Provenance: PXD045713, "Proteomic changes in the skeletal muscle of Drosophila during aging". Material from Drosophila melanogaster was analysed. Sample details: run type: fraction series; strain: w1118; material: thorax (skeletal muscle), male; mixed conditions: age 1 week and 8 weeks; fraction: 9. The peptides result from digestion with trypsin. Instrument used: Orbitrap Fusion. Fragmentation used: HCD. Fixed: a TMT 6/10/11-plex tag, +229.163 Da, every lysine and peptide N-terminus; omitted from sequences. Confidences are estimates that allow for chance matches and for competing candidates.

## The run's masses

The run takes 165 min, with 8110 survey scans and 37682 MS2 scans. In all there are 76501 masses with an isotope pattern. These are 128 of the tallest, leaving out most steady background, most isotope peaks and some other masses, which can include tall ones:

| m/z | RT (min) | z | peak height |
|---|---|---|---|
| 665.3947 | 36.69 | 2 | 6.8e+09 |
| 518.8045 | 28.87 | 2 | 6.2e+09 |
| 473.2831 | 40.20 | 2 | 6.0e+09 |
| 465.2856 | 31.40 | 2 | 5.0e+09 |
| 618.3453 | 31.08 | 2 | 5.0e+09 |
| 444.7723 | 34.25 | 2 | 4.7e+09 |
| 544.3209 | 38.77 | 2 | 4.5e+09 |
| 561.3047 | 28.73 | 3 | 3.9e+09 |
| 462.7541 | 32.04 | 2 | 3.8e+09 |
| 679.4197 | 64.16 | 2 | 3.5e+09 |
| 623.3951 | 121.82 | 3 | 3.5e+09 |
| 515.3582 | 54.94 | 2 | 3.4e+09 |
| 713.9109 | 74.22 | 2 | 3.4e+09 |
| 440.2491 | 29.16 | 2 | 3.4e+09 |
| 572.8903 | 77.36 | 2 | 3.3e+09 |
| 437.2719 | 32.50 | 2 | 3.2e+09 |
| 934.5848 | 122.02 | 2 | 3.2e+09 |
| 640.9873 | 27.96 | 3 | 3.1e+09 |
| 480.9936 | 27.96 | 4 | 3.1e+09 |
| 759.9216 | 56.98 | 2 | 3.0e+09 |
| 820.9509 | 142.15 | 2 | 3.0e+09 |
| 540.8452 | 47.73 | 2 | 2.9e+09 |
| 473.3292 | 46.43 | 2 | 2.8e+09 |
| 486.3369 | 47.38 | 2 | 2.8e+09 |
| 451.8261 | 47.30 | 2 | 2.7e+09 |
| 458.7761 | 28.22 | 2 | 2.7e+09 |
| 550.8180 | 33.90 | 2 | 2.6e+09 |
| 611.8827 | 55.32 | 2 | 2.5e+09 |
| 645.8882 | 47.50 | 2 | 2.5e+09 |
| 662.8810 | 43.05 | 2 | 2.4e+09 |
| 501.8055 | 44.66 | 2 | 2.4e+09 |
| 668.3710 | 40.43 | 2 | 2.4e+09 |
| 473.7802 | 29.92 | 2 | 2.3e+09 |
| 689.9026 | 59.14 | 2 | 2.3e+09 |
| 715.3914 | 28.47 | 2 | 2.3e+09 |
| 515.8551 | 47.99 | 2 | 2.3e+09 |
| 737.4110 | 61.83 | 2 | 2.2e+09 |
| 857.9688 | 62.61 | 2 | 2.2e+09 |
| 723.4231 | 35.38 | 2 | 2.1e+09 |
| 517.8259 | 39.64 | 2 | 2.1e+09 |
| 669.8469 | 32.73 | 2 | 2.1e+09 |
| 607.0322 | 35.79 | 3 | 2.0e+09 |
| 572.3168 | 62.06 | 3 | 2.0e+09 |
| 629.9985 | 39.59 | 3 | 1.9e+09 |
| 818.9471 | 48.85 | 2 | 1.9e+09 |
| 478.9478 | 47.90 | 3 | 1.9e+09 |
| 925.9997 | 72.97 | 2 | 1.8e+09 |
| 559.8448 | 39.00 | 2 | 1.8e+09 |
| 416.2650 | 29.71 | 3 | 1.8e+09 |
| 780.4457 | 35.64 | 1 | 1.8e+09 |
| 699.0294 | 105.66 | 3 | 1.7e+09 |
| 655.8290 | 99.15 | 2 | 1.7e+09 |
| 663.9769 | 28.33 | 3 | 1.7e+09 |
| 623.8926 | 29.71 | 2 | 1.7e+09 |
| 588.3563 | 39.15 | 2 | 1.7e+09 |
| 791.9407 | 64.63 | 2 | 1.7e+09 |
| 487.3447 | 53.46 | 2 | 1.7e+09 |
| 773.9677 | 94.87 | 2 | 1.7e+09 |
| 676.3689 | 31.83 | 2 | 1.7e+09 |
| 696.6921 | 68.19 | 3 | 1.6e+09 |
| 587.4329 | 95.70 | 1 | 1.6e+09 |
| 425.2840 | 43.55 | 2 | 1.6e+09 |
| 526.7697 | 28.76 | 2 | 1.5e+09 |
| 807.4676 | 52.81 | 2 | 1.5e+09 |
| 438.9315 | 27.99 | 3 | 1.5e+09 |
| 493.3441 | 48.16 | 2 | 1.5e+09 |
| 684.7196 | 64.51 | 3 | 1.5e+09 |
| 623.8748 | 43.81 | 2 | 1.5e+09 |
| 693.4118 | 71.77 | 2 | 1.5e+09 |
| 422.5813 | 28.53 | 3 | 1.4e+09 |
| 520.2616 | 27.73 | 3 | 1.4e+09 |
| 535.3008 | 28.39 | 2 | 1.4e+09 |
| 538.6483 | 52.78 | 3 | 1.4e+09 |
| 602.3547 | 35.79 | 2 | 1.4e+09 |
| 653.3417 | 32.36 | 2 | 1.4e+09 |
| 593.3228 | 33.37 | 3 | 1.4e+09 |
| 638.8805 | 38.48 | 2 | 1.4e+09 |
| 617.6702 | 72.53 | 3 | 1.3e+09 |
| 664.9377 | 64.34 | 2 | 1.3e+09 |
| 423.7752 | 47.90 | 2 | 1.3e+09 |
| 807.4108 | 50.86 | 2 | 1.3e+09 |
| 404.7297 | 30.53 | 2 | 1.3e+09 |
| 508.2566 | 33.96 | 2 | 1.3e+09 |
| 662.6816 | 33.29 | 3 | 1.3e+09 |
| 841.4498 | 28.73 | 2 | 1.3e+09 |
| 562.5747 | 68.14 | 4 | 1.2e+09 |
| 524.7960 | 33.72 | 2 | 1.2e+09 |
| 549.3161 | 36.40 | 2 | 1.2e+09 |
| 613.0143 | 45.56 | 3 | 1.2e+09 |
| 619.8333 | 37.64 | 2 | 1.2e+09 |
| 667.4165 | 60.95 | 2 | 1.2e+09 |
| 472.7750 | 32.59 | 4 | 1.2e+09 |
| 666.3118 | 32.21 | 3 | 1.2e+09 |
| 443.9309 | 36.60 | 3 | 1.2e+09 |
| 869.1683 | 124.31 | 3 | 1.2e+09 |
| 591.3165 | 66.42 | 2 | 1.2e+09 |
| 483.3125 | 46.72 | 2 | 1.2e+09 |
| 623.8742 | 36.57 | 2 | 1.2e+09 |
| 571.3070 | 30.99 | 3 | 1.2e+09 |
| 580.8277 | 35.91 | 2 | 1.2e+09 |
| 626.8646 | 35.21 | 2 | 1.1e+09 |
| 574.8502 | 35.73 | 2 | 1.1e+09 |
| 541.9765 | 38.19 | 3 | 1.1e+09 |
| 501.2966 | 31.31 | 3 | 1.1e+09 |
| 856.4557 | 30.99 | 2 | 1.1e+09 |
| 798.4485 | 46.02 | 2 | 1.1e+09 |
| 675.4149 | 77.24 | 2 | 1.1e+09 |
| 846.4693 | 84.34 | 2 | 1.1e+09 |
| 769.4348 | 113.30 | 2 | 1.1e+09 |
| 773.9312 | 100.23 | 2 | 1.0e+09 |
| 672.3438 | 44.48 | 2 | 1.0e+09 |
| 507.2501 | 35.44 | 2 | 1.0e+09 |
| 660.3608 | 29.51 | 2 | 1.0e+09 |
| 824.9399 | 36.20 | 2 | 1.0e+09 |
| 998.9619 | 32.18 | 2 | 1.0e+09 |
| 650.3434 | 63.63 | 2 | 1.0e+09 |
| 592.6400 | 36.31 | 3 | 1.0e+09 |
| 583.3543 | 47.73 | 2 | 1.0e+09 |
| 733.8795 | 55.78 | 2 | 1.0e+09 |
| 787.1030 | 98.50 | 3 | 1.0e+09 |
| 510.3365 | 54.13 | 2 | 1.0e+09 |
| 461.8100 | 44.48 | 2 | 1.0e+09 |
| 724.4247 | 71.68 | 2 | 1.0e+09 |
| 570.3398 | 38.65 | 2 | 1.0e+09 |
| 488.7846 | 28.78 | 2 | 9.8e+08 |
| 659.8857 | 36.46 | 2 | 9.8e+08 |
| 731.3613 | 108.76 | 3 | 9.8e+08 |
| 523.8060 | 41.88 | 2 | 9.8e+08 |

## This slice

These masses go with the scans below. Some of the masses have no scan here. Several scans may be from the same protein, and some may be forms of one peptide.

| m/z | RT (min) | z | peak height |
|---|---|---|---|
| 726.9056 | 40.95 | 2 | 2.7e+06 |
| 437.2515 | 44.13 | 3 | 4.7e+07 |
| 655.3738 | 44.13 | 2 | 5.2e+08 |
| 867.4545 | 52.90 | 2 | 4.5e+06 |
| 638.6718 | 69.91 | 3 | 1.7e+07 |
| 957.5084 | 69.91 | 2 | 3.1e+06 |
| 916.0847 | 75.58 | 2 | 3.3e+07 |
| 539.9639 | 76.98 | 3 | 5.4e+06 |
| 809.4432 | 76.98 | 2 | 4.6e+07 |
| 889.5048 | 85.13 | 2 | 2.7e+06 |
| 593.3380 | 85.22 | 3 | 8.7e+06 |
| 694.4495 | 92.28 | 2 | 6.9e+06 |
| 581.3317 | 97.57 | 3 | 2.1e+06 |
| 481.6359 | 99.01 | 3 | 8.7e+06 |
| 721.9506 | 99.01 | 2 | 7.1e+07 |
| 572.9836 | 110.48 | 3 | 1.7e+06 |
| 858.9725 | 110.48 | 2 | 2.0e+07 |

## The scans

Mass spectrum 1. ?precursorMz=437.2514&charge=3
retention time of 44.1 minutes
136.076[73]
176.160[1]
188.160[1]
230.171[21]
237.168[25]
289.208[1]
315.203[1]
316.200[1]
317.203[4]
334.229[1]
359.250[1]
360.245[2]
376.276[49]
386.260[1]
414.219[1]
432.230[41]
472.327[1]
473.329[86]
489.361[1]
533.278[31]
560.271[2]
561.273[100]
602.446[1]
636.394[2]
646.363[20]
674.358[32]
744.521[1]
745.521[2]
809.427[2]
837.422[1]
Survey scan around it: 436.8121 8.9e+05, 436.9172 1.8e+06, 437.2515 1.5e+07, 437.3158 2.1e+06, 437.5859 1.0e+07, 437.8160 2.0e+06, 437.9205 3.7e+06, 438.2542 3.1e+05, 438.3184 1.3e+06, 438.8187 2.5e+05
Suggested sequence: SDELYPK
Probability correct: 0.99
Source protein: Glutathione S transferase E10, isoform A (GstE10, Q4V6J1)
Labelled peaks: immonium Y = 136.076; tag ion = 230.171; y2^2 = 237.168; a1 = 289.208; b1 = 317.203; y1-17 = 359.250; y1 = 376.276; b2-18 = 414.219; b2 = 432.230; y2 = 473.329; a3 = 533.278; b3 = 561.273; y3 = 636.394; a4 = 646.363; b4 = 674.358; a5 = 809.427; b5 = 837.422

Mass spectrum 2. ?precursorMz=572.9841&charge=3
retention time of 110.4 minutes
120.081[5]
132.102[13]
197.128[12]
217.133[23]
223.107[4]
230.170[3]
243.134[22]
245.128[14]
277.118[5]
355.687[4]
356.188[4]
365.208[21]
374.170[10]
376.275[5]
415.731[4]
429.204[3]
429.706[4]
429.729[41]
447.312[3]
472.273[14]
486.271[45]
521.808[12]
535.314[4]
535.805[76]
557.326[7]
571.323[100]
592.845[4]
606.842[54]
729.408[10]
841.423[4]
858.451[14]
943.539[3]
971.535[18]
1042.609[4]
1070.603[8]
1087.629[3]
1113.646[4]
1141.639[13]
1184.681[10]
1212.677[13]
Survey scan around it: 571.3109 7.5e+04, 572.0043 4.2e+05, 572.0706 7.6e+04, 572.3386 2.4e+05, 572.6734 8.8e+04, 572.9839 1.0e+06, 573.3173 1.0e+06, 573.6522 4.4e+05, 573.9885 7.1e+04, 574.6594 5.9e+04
Suggested sequence: REVDEIVAAPFEL
Probability correct: 0.99
Source protein: Probable 2-oxoadipate dehydrogenase complex component E1 homolog (Oadh, Q9VA02)
Labelled peaks: immonium F = 120.081; y1 = 132.102; PF-28 internal = 217.133; tag ion = 230.170; y2-18 = 243.134; PF internal = 245.128; FE internal = 277.118; b4^2 = 365.208; PFE internal = 374.170; b5^2 = 429.729; b6^2 = 486.271; b7^2 = 535.805; b8^2 = 571.323; b9^2 = 606.842; b4 = 729.408; b5-17 = 841.423; b5 = 858.451; a6 = 943.539; b6 = 971.535; a7 = 1042.609; b7 = 1070.603; a8 = 1113.646; b8 = 1141.639; a9 = 1184.681; b9 = 1212.677

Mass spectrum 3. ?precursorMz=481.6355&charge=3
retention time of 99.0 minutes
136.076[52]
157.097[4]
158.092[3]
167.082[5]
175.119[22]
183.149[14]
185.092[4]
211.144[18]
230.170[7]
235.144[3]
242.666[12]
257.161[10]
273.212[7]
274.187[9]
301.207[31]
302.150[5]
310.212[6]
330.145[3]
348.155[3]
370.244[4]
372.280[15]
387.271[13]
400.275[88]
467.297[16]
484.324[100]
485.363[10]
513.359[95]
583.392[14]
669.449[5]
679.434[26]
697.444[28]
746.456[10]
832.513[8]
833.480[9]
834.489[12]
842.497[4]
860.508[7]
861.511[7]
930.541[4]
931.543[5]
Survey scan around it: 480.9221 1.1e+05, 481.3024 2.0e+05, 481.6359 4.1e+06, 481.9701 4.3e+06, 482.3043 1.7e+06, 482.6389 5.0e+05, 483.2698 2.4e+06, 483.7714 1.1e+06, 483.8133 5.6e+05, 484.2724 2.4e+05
Suggested sequence: AVIPSYVPLVR
Probability correct: 0.99
Source protein: Oxygen-dependent coproporphyrinogen-III oxidase (Coprox, Q9V3D2)
Labelled peaks: immonium Y = 136.076; PS-28 internal = 157.097; y1-17 = 158.092; PS-18 internal = 167.082; y1 = 175.119; IP-28 internal = 183.149; PS internal = 185.092; IP internal = 211.144; tag ion = 230.170; y4^2 = 242.666; y2-17 = 257.161; a1 = 273.212; y2 = 274.187; b1 = 301.207; VIP internal = 310.212; PSY-18 internal = 330.145; PSY internal = 348.155; y3-17 = 370.244; a2 = 372.280; y3 = 387.271; b2 = 400.275; y4-17 = 467.297; y4 = 484.324; a3 = 485.363; b3 = 513.359; y5 = 583.392; a5 = 669.449; b5-18 = 679.434; b5 = 697.444; y6 = 746.456; a6 = 832.513; y7 = 833.480; b6-18 = 842.497; b6 = 860.508; b6 13C = 861.511; y8 = 930.541

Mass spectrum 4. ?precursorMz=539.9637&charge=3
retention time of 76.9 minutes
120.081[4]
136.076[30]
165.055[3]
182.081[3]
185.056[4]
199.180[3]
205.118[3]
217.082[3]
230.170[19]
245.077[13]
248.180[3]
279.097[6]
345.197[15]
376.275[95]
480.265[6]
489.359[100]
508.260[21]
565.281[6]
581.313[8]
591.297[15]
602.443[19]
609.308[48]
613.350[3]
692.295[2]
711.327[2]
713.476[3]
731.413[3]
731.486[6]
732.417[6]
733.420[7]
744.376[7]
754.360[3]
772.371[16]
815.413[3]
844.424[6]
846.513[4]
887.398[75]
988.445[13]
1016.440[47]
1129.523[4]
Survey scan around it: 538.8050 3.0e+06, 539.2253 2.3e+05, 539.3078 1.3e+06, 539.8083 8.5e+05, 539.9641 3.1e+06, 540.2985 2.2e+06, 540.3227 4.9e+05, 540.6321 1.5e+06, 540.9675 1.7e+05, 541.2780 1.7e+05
Suggested sequence: DYTYDELLK
Probability correct: 0.99
Source protein: Eukaryotic translation initiation factor 2 subunit 2 (eIF2beta, P41375)
Labelled peaks: immonium Y = 136.076; DE-28 internal = 217.082; tag ion = 230.170; DE internal = 245.077; YD internal = 279.097; b1 = 345.197; y1 = 376.275; a2 = 480.265; y2 = 489.359; b2 = 508.260; a3 = 581.313; b3-18 = 591.297; y3 = 602.443; b3 = 609.308; y4-18 = 713.476; y4 = 731.486; a4 = 744.376; b4-18 = 754.360; b4 = 772.371; y5 = 846.513; b5 = 887.398; a6 = 988.445; b6 = 1016.440; b7 = 1129.523

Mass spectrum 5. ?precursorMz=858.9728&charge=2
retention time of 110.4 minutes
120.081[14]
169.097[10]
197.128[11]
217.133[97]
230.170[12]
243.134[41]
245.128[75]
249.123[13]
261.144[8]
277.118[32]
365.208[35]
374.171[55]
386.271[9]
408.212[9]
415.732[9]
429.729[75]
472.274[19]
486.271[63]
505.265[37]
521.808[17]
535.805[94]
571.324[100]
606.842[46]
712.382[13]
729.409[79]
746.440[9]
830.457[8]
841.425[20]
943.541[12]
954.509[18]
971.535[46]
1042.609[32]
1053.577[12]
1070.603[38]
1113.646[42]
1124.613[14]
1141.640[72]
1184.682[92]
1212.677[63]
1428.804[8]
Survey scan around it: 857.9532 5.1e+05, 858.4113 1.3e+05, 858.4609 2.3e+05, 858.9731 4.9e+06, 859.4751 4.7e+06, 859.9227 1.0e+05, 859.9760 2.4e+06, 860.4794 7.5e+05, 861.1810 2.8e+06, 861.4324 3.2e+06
Same neutral mass as scan 2, in a different charge state and at about the same time. Shared peaks include scan 2's b6, b6^2, b7, b7^2, b8, b8^2, b9 and b9^2.
Suggested sequence: REVDEIVAAPFEL
Probability correct: 0.99
Source protein: Probable 2-oxoadipate dehydrogenase complex component E1 homolog (Oadh, Q9VA02)
Labelled peaks: immonium F = 120.081; AP internal = 169.097; PF-28 internal = 217.133; tag ion = 230.170; y2-18 = 243.134; PF internal = 245.128; FE-28 internal = 249.123; y2 = 261.144; FE internal = 277.118; PFE internal = 374.171; b1 = 386.271; y3 = 408.212; b6^2 = 486.271; y4 = 505.265; b7^2 = 535.805; b8^2 = 571.324; b9^2 = 606.842; b4-17 = 712.382; b4 = 729.409; b5-17 = 841.425; a6 = 943.541; b6-17 = 954.509; b6 = 971.535; a7 = 1042.609; b7-17 = 1053.577; b7 = 1070.603; a8 = 1113.646; b8-17 = 1124.613; b8 = 1141.640; a9 = 1184.682; b9 = 1212.677

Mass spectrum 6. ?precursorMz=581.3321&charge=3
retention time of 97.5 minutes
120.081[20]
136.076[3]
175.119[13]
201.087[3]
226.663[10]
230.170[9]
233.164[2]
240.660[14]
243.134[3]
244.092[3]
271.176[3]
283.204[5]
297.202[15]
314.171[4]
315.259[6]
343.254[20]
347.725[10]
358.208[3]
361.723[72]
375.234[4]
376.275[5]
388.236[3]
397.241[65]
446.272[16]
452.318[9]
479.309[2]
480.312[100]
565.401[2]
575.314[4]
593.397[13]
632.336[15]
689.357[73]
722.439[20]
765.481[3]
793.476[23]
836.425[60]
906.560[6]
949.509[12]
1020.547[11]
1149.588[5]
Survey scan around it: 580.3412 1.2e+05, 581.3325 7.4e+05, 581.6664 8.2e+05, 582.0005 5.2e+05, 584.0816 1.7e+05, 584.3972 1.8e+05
Suggested sequence: LHIEALFGGEASLR
Probability correct: 0.99
Source protein: ribose-5-phosphate isomerase (CG30410, A9UNB7)
Labelled peaks: immonium F = 120.081; y1 = 175.119; EA internal = 201.087; tag ion = 230.170; b2^2 = 240.660; IE internal = 243.134; GGE internal = 244.092; y2-17 = 271.176; b3^2 = 297.202; IEA internal = 314.171; a1 = 315.259; b1 = 343.254; y3-17 = 358.208; b4^2 = 361.723; y3 = 375.234; b5-18^2 = 388.236; b5^2 = 397.241; y4 = 446.272; a2 = 452.318; b2 = 480.312; a3 = 565.401; y5 = 575.314; b3 = 593.397; y6 = 632.336; y7 = 689.357; b4 = 722.439; a5 = 765.481; b5 = 793.476; y8 = 836.425; b6 = 906.560; y9 = 949.509; y10 = 1020.547; y11 = 1149.588

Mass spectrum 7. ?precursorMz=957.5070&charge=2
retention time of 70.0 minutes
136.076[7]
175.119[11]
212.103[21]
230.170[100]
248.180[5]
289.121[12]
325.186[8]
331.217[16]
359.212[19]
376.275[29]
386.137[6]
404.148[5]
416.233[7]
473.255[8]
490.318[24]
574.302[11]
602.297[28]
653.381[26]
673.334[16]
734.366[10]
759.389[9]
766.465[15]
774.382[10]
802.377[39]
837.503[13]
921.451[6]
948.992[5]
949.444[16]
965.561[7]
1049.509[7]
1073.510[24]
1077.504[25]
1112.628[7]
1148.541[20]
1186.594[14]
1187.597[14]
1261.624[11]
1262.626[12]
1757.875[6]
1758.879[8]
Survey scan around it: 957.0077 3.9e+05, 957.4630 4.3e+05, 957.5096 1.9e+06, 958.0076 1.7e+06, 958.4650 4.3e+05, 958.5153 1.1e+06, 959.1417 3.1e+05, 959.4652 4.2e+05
Suggested sequence: EGGEAEFQALYNK
Probability correct: 0.99
Source protein: Aminopeptidase (Dmel\CG31198, Q8IN25)
Labelled peaks: immonium Y = 136.076; tag ion = 230.170; a1 = 331.217; b1 = 359.212; y1 = 376.275; b2 = 416.233; b3 = 473.255; y2 = 490.318; a4 = 574.302; b4 = 602.297; y3 = 653.381; b5 = 673.334; y4 = 766.465; a6 = 774.382; b6 = 802.377; y5 = 837.503; a7 = 921.451; prec-17^2 = 948.992; b7 = 949.444; y6 = 965.561; a8 = 1049.509; b8 = 1077.504; y7 = 1112.628; b9 = 1148.541; b10 = 1261.624; b10 13C = 1262.626

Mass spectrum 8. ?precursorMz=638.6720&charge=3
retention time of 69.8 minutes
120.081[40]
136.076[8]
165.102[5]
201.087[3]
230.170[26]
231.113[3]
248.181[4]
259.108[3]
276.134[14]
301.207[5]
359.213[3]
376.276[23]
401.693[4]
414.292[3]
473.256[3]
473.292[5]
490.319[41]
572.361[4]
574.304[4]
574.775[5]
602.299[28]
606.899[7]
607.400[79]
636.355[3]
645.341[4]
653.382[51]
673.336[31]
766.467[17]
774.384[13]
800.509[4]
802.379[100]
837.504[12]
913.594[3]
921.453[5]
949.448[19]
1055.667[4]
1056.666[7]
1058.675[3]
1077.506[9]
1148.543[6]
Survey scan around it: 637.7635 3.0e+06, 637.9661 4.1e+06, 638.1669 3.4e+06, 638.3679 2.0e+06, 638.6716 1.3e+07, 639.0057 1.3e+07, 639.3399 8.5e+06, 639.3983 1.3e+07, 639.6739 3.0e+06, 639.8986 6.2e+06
The same neutral mass as scan 7, at another charge and at about the same time. Recurring here: that scan's b7, b8, b9, y1, y2, y3, y4 and y5.
Suggested sequence: EGGEAEFQALYNK
Probability correct: 0.99
Source protein: Aminopeptidase (Dmel\CG31198, Q8IN25)
Labelled peaks: immonium F = 120.081; immonium Y = 136.076; EA internal = 201.087; tag ion = 230.170; FQ internal = 276.134; b1 = 359.213; y1 = 376.276; b3 = 473.256; y2-17 = 473.292; y2 = 490.319; a4 = 574.304; b4 = 602.299; y3-17 = 636.355; a5 = 645.341; y3 = 653.382; b5 = 673.336; y4 = 766.467; a6 = 774.384; b6 = 802.379; y5 = 837.504; a7 = 921.453; b7 = 949.448; b8 = 1077.506; b9 = 1148.543

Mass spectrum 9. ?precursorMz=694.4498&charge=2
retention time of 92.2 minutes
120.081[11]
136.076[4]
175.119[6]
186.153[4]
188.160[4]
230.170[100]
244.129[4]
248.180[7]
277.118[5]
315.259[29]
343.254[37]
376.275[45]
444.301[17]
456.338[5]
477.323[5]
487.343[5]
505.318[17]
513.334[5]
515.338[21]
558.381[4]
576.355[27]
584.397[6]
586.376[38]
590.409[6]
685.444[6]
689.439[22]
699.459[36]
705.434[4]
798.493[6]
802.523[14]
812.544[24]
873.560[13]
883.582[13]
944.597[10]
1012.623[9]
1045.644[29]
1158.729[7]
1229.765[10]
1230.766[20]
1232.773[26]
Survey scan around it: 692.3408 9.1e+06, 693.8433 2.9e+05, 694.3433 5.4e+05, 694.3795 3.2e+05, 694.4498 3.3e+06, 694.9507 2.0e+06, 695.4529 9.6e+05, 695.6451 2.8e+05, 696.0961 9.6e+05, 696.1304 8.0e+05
Suggested sequence: LSGVILAEK
Probability correct: 0.40
Could also be: SLGVILAEK 0.35
These differ by one swap of neighbours.
Labelled peaks, assuming the first: tag ion = 230.170; SGV internal = 244.129; a1 = 315.259; b1 = 343.254; y1 = 376.275; y2 = 505.318; a4 = 558.381; y3 = 576.355; b4 = 586.376; prec-18^2 = 685.444; y4 = 689.439; b5 = 699.459; y5 = 802.523; b6 = 812.544; b7 = 883.582; b8 = 1012.623; y8 = 1045.644

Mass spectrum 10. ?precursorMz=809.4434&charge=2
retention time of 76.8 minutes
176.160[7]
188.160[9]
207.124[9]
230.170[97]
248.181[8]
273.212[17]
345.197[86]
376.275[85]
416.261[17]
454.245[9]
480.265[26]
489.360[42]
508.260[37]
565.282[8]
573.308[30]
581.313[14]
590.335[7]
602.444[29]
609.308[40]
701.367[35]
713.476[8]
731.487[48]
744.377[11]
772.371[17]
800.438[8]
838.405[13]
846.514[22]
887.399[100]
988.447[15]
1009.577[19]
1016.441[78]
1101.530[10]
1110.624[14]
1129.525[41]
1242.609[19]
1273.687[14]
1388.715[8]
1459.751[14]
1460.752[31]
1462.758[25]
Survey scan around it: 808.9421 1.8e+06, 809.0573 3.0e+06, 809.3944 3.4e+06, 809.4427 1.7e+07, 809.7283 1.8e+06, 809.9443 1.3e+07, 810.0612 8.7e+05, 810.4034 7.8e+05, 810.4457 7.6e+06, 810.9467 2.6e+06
Same neutral mass as scan 4, at another charge and at about the same time. Recurring here: scan 4's b5, b6, b7, y1, y2, y3, y4 and y5.
Suggested sequence: DYTYDELLK
Probability correct: 0.99
Source protein: Eukaryotic translation initiation factor 2 subunit 2 (eIF2beta, P41375)
Labelled peaks: tag ion = 230.170; b1 = 345.197; y1 = 376.275; a2 = 480.265; y2 = 489.360; b2 = 508.260; a3 = 581.313; y3 = 602.444; b3 = 609.308; y4-18 = 713.476; y4 = 731.487; a4 = 744.377; b4 = 772.371; prec-18^2 = 800.438; y5 = 846.514; b5 = 887.399; a6 = 988.447; y6 = 1009.577; b6 = 1016.441; a7 = 1101.530; y7 = 1110.624; b7 = 1129.525; b8 = 1242.609; y8 = 1273.687
Likely co-fragmented peptide: DLDQPHLNFYDGYSDIGAR (3+), giving y4 = 416.261; b3 = 573.308; b4 = 701.367; y8 = 838.405

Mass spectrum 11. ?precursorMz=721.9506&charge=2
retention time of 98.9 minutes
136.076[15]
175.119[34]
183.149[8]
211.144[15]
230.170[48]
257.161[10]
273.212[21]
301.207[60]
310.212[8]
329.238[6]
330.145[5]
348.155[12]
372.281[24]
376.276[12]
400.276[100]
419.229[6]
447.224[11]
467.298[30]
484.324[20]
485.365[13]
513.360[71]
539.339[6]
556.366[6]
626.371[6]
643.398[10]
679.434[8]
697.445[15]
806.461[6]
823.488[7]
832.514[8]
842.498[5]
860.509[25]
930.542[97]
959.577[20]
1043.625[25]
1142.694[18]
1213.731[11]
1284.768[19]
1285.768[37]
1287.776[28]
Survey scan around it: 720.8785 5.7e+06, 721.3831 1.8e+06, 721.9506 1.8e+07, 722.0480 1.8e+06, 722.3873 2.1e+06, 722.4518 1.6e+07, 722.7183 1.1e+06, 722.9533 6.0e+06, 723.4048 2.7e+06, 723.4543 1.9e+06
Same neutral mass as scan 3, in a different charge state and at about the same time. The peaks in common include scan 3's b1, b2, b3, b5, b6, y1, y4 and y8.
Suggested sequence: AVIPSYVPLVR
Probability correct: 0.99
Source protein: Oxygen-dependent coproporphyrinogen-III oxidase (Coprox, Q9V3D2)
Labelled peaks: immonium Y = 136.076; y1 = 175.119; IP-28 internal = 183.149; IP internal = 211.144; tag ion = 230.170; y2-17 = 257.161; a1 = 273.212; b1 = 301.207; VIP internal = 310.212; PSY-18 internal = 330.145; PSY internal = 348.155; a2 = 372.281; b2 = 400.276; PSYV internal = 447.224; y4-17 = 467.298; y4 = 484.324; a3 = 485.365; b3 = 513.360; b5-18 = 679.434; b5 = 697.445; a6 = 832.514; b6-18 = 842.498; b6 = 860.509; y8 = 930.542; b7 = 959.577; y9 = 1043.625; y10 = 1142.694

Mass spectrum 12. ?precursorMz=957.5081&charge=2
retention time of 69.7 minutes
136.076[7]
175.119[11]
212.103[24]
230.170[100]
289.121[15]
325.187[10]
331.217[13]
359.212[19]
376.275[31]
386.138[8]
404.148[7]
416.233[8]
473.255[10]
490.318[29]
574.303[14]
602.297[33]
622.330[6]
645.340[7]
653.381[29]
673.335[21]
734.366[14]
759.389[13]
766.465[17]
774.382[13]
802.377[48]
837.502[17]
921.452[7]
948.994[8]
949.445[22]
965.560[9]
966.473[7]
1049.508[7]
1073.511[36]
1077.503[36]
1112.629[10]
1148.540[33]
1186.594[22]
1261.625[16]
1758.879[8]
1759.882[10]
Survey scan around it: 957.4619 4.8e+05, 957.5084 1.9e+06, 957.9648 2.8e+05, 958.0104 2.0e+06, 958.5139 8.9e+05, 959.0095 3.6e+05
The same precursor as scan 7 and at about the same time. The peaks in common include scan 7's b10, y1, y2, y3, y4, y5, y6 and y7.
Suggested sequence: EGGEAEFQALYNK
Probability correct: 0.99
Source protein: Aminopeptidase (Dmel\CG31198, Q8IN25)
Labelled peaks: immonium Y = 136.076; tag ion = 230.170; a1 = 331.217; b1 = 359.212; y1 = 376.275; b2 = 416.233; b3 = 473.255; y2 = 490.318; a4 = 574.303; b4 = 602.297; a5 = 645.340; y3 = 653.381; b5 = 673.335; y4 = 766.465; a6 = 774.382; b6 = 802.377; y5 = 837.502; a7 = 921.452; prec-17^2 = 948.994; b7 = 949.445; y6 = 965.560; a8 = 1049.508; b8 = 1077.503; y7 = 1112.629; b9 = 1148.540; b10 = 1261.625

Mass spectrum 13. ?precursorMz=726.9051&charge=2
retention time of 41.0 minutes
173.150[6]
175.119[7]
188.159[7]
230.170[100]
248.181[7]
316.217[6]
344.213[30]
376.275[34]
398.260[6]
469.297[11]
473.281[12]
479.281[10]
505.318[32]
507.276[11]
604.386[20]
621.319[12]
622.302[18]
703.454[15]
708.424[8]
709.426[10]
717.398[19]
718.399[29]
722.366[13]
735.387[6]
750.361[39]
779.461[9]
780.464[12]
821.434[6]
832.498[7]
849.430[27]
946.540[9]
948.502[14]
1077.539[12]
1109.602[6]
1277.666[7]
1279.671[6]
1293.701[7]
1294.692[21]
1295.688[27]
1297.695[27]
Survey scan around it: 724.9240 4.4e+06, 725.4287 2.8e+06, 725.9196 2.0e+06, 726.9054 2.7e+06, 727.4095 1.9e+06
Suggested sequence: NYNEVVEK
Probability correct: 0.99
Source protein: Proteoglycan Cow (Cow, Q9VCR3)
Labelled peaks: tag ion = 230.170; a1 = 316.217; b1 = 344.213; y1 = 376.275; a2 = 479.281; y2 = 505.318; b2 = 507.276; y3 = 604.386; b3 = 621.319; y4 = 703.454; prec-17^2 = 718.399; a4 = 722.366; b4 = 750.361; a5 = 821.434; y5 = 832.498; b5 = 849.430; y6 = 946.540; b6 = 948.502; b7 = 1077.539; y7 = 1109.602

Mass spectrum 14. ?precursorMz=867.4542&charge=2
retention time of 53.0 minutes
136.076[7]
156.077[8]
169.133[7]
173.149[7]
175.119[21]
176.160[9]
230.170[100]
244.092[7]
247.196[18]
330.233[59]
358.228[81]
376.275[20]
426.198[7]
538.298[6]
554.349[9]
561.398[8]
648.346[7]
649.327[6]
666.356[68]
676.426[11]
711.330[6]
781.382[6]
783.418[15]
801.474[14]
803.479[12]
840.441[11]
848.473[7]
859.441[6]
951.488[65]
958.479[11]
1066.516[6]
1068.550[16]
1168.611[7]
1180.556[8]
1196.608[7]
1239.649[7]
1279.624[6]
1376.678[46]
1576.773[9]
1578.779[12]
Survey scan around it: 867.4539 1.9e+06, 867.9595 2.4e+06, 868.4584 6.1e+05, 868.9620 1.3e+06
Suggested sequence: QPVNDGIDQLYSR
Probability correct: 0.99
Source protein: Mind-meld, isoform J (mmd, X2JE21)
Labelled peaks: immonium Y = 136.076; y1 = 175.119; tag ion = 230.170; DQ internal = 244.092; a1 = 330.233; b1 = 358.228; PVND internal = 426.198; y4 = 538.298; b3 = 554.349; y5-18 = 648.346; y5-17 = 649.327; y5 = 666.356; y6 = 781.382; b5 = 783.418; b6 = 840.441; y8 = 951.488; y9 = 1066.516; b8 = 1068.550; a9 = 1168.611; y10 = 1180.556; b9 = 1196.608; y11 = 1279.624; y12 = 1376.678

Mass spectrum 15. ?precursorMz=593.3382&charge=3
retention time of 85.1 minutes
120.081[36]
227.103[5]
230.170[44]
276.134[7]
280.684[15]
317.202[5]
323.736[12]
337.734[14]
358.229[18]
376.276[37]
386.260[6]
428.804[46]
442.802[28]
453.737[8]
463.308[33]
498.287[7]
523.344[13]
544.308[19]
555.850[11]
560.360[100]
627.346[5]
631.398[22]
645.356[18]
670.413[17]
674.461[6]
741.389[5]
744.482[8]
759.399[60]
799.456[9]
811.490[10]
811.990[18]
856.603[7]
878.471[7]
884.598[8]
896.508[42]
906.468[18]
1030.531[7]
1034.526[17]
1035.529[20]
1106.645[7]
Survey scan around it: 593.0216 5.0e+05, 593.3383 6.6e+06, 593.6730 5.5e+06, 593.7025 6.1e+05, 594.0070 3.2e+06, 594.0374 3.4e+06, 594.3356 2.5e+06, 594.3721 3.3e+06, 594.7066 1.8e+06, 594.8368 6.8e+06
Suggested sequence: QWTNFQLAPSK
Probability correct: 0.99
Source protein: Probable 2-oxoadipate dehydrogenase complex component E1 homolog (Oadh, Q9VA02)
Labelled peaks: immonium F = 120.081; tag ion = 230.170; FQ internal = 276.134; y3^2 = 280.684; b1 = 358.229; y1 = 376.276; y2 = 463.308; b2 = 544.308; y3 = 560.360; b3-18 = 627.346; y4 = 631.398; b3 = 645.356; b4-18 = 741.389; y5 = 744.482; b4 = 759.399; a5 = 878.471; b5 = 906.468; b6 = 1034.526; b6 13C = 1035.529

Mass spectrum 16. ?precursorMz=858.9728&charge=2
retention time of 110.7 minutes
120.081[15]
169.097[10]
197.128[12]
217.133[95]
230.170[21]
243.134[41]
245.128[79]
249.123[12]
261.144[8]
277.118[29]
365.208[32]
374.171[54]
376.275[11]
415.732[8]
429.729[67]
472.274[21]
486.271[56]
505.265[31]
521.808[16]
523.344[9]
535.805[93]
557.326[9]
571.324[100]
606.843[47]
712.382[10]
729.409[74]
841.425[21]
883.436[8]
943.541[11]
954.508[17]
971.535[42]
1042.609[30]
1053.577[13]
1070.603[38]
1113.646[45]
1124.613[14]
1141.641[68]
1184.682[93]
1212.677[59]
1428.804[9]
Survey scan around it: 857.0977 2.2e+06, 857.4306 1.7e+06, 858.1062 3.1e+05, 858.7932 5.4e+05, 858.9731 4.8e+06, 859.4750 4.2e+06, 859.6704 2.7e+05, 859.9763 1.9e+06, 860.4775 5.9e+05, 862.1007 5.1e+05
The same precursor as scan 5 and at about the same time. Shared peaks include scan 5's b7, b7^2, b8, b8^2, b9, b9^2, y2 and y4.
Suggested sequence: REVDEIVAAPFEL
Probability correct: 0.99
Source protein: Probable 2-oxoadipate dehydrogenase complex component E1 homolog (Oadh, Q9VA02)
Labelled peaks: immonium F = 120.081; AP internal = 169.097; PF-28 internal = 217.133; tag ion = 230.170; y2-18 = 243.134; PF internal = 245.128; FE-28 internal = 249.123; y2 = 261.144; FE internal = 277.118; PFE internal = 374.171; b6^2 = 486.271; y4 = 505.265; b7^2 = 535.805; b8^2 = 571.324; b9^2 = 606.843; b4-17 = 712.382; b4 = 729.409; b5-17 = 841.425; a6 = 943.541; b6-17 = 954.508; b6 = 971.535; a7 = 1042.609; b7-17 = 1053.577; b7 = 1070.603; a8 = 1113.646; b8-17 = 1124.613; b8 = 1141.641; a9 = 1184.682; b9 = 1212.677

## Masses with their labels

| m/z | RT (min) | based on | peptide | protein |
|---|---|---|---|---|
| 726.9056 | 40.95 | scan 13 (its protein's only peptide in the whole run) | NYNEVVEK | Cow (rests on one peptide) |
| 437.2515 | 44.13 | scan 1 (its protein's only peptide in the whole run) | SDELYPK | GstE10 (rests on one peptide) |
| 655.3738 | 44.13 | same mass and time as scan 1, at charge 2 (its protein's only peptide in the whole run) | SDELYPK | GstE10 (rests on one peptide) |
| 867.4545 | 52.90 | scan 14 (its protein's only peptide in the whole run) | QPVNDGIDQLYSR | mmd (rests on one peptide) |
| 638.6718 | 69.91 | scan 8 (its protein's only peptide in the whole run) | EGGEAEFQALYNK | Aminopeptidase (Q8IN25) (rests on one peptide) |
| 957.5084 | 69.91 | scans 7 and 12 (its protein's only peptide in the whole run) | EGGEAEFQALYNK | Aminopeptidase (Q8IN25) (rests on one peptide) |
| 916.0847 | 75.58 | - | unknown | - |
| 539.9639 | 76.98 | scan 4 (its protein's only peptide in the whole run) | DYTYDELLK | eIF2beta (rests on one peptide) |
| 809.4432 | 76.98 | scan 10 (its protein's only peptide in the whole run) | DYTYDELLK | eIF2beta (rests on one peptide) |
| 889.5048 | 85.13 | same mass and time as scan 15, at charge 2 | QWTNFQLAPSK | Oadh |
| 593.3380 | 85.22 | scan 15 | QWTNFQLAPSK | Oadh |
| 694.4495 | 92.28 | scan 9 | LSGVILAEK (only a guess) | - |
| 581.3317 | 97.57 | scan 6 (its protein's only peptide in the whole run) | LHIEALFGGEASLR | ribose-5-phosphate isomerase (A9UNB7) (rests on one peptide) |
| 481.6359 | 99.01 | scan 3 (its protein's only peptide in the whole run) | AVIPSYVPLVR | Coprox (rests on one peptide) |
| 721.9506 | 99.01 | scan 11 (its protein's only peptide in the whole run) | AVIPSYVPLVR | Coprox (rests on one peptide) |
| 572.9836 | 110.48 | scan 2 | REVDEIVAAPFEL | Oadh |
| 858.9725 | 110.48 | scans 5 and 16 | REVDEIVAAPFEL | Oadh |

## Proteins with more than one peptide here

- Scans 2, 5, 15 and 16: 2 peptides of Probable 2-oxoadipate dehydrogenase complex component E1 homolog (Oadh, Q9VA02). These scans cover residues 508-518 and 907-919 of its 919 residues.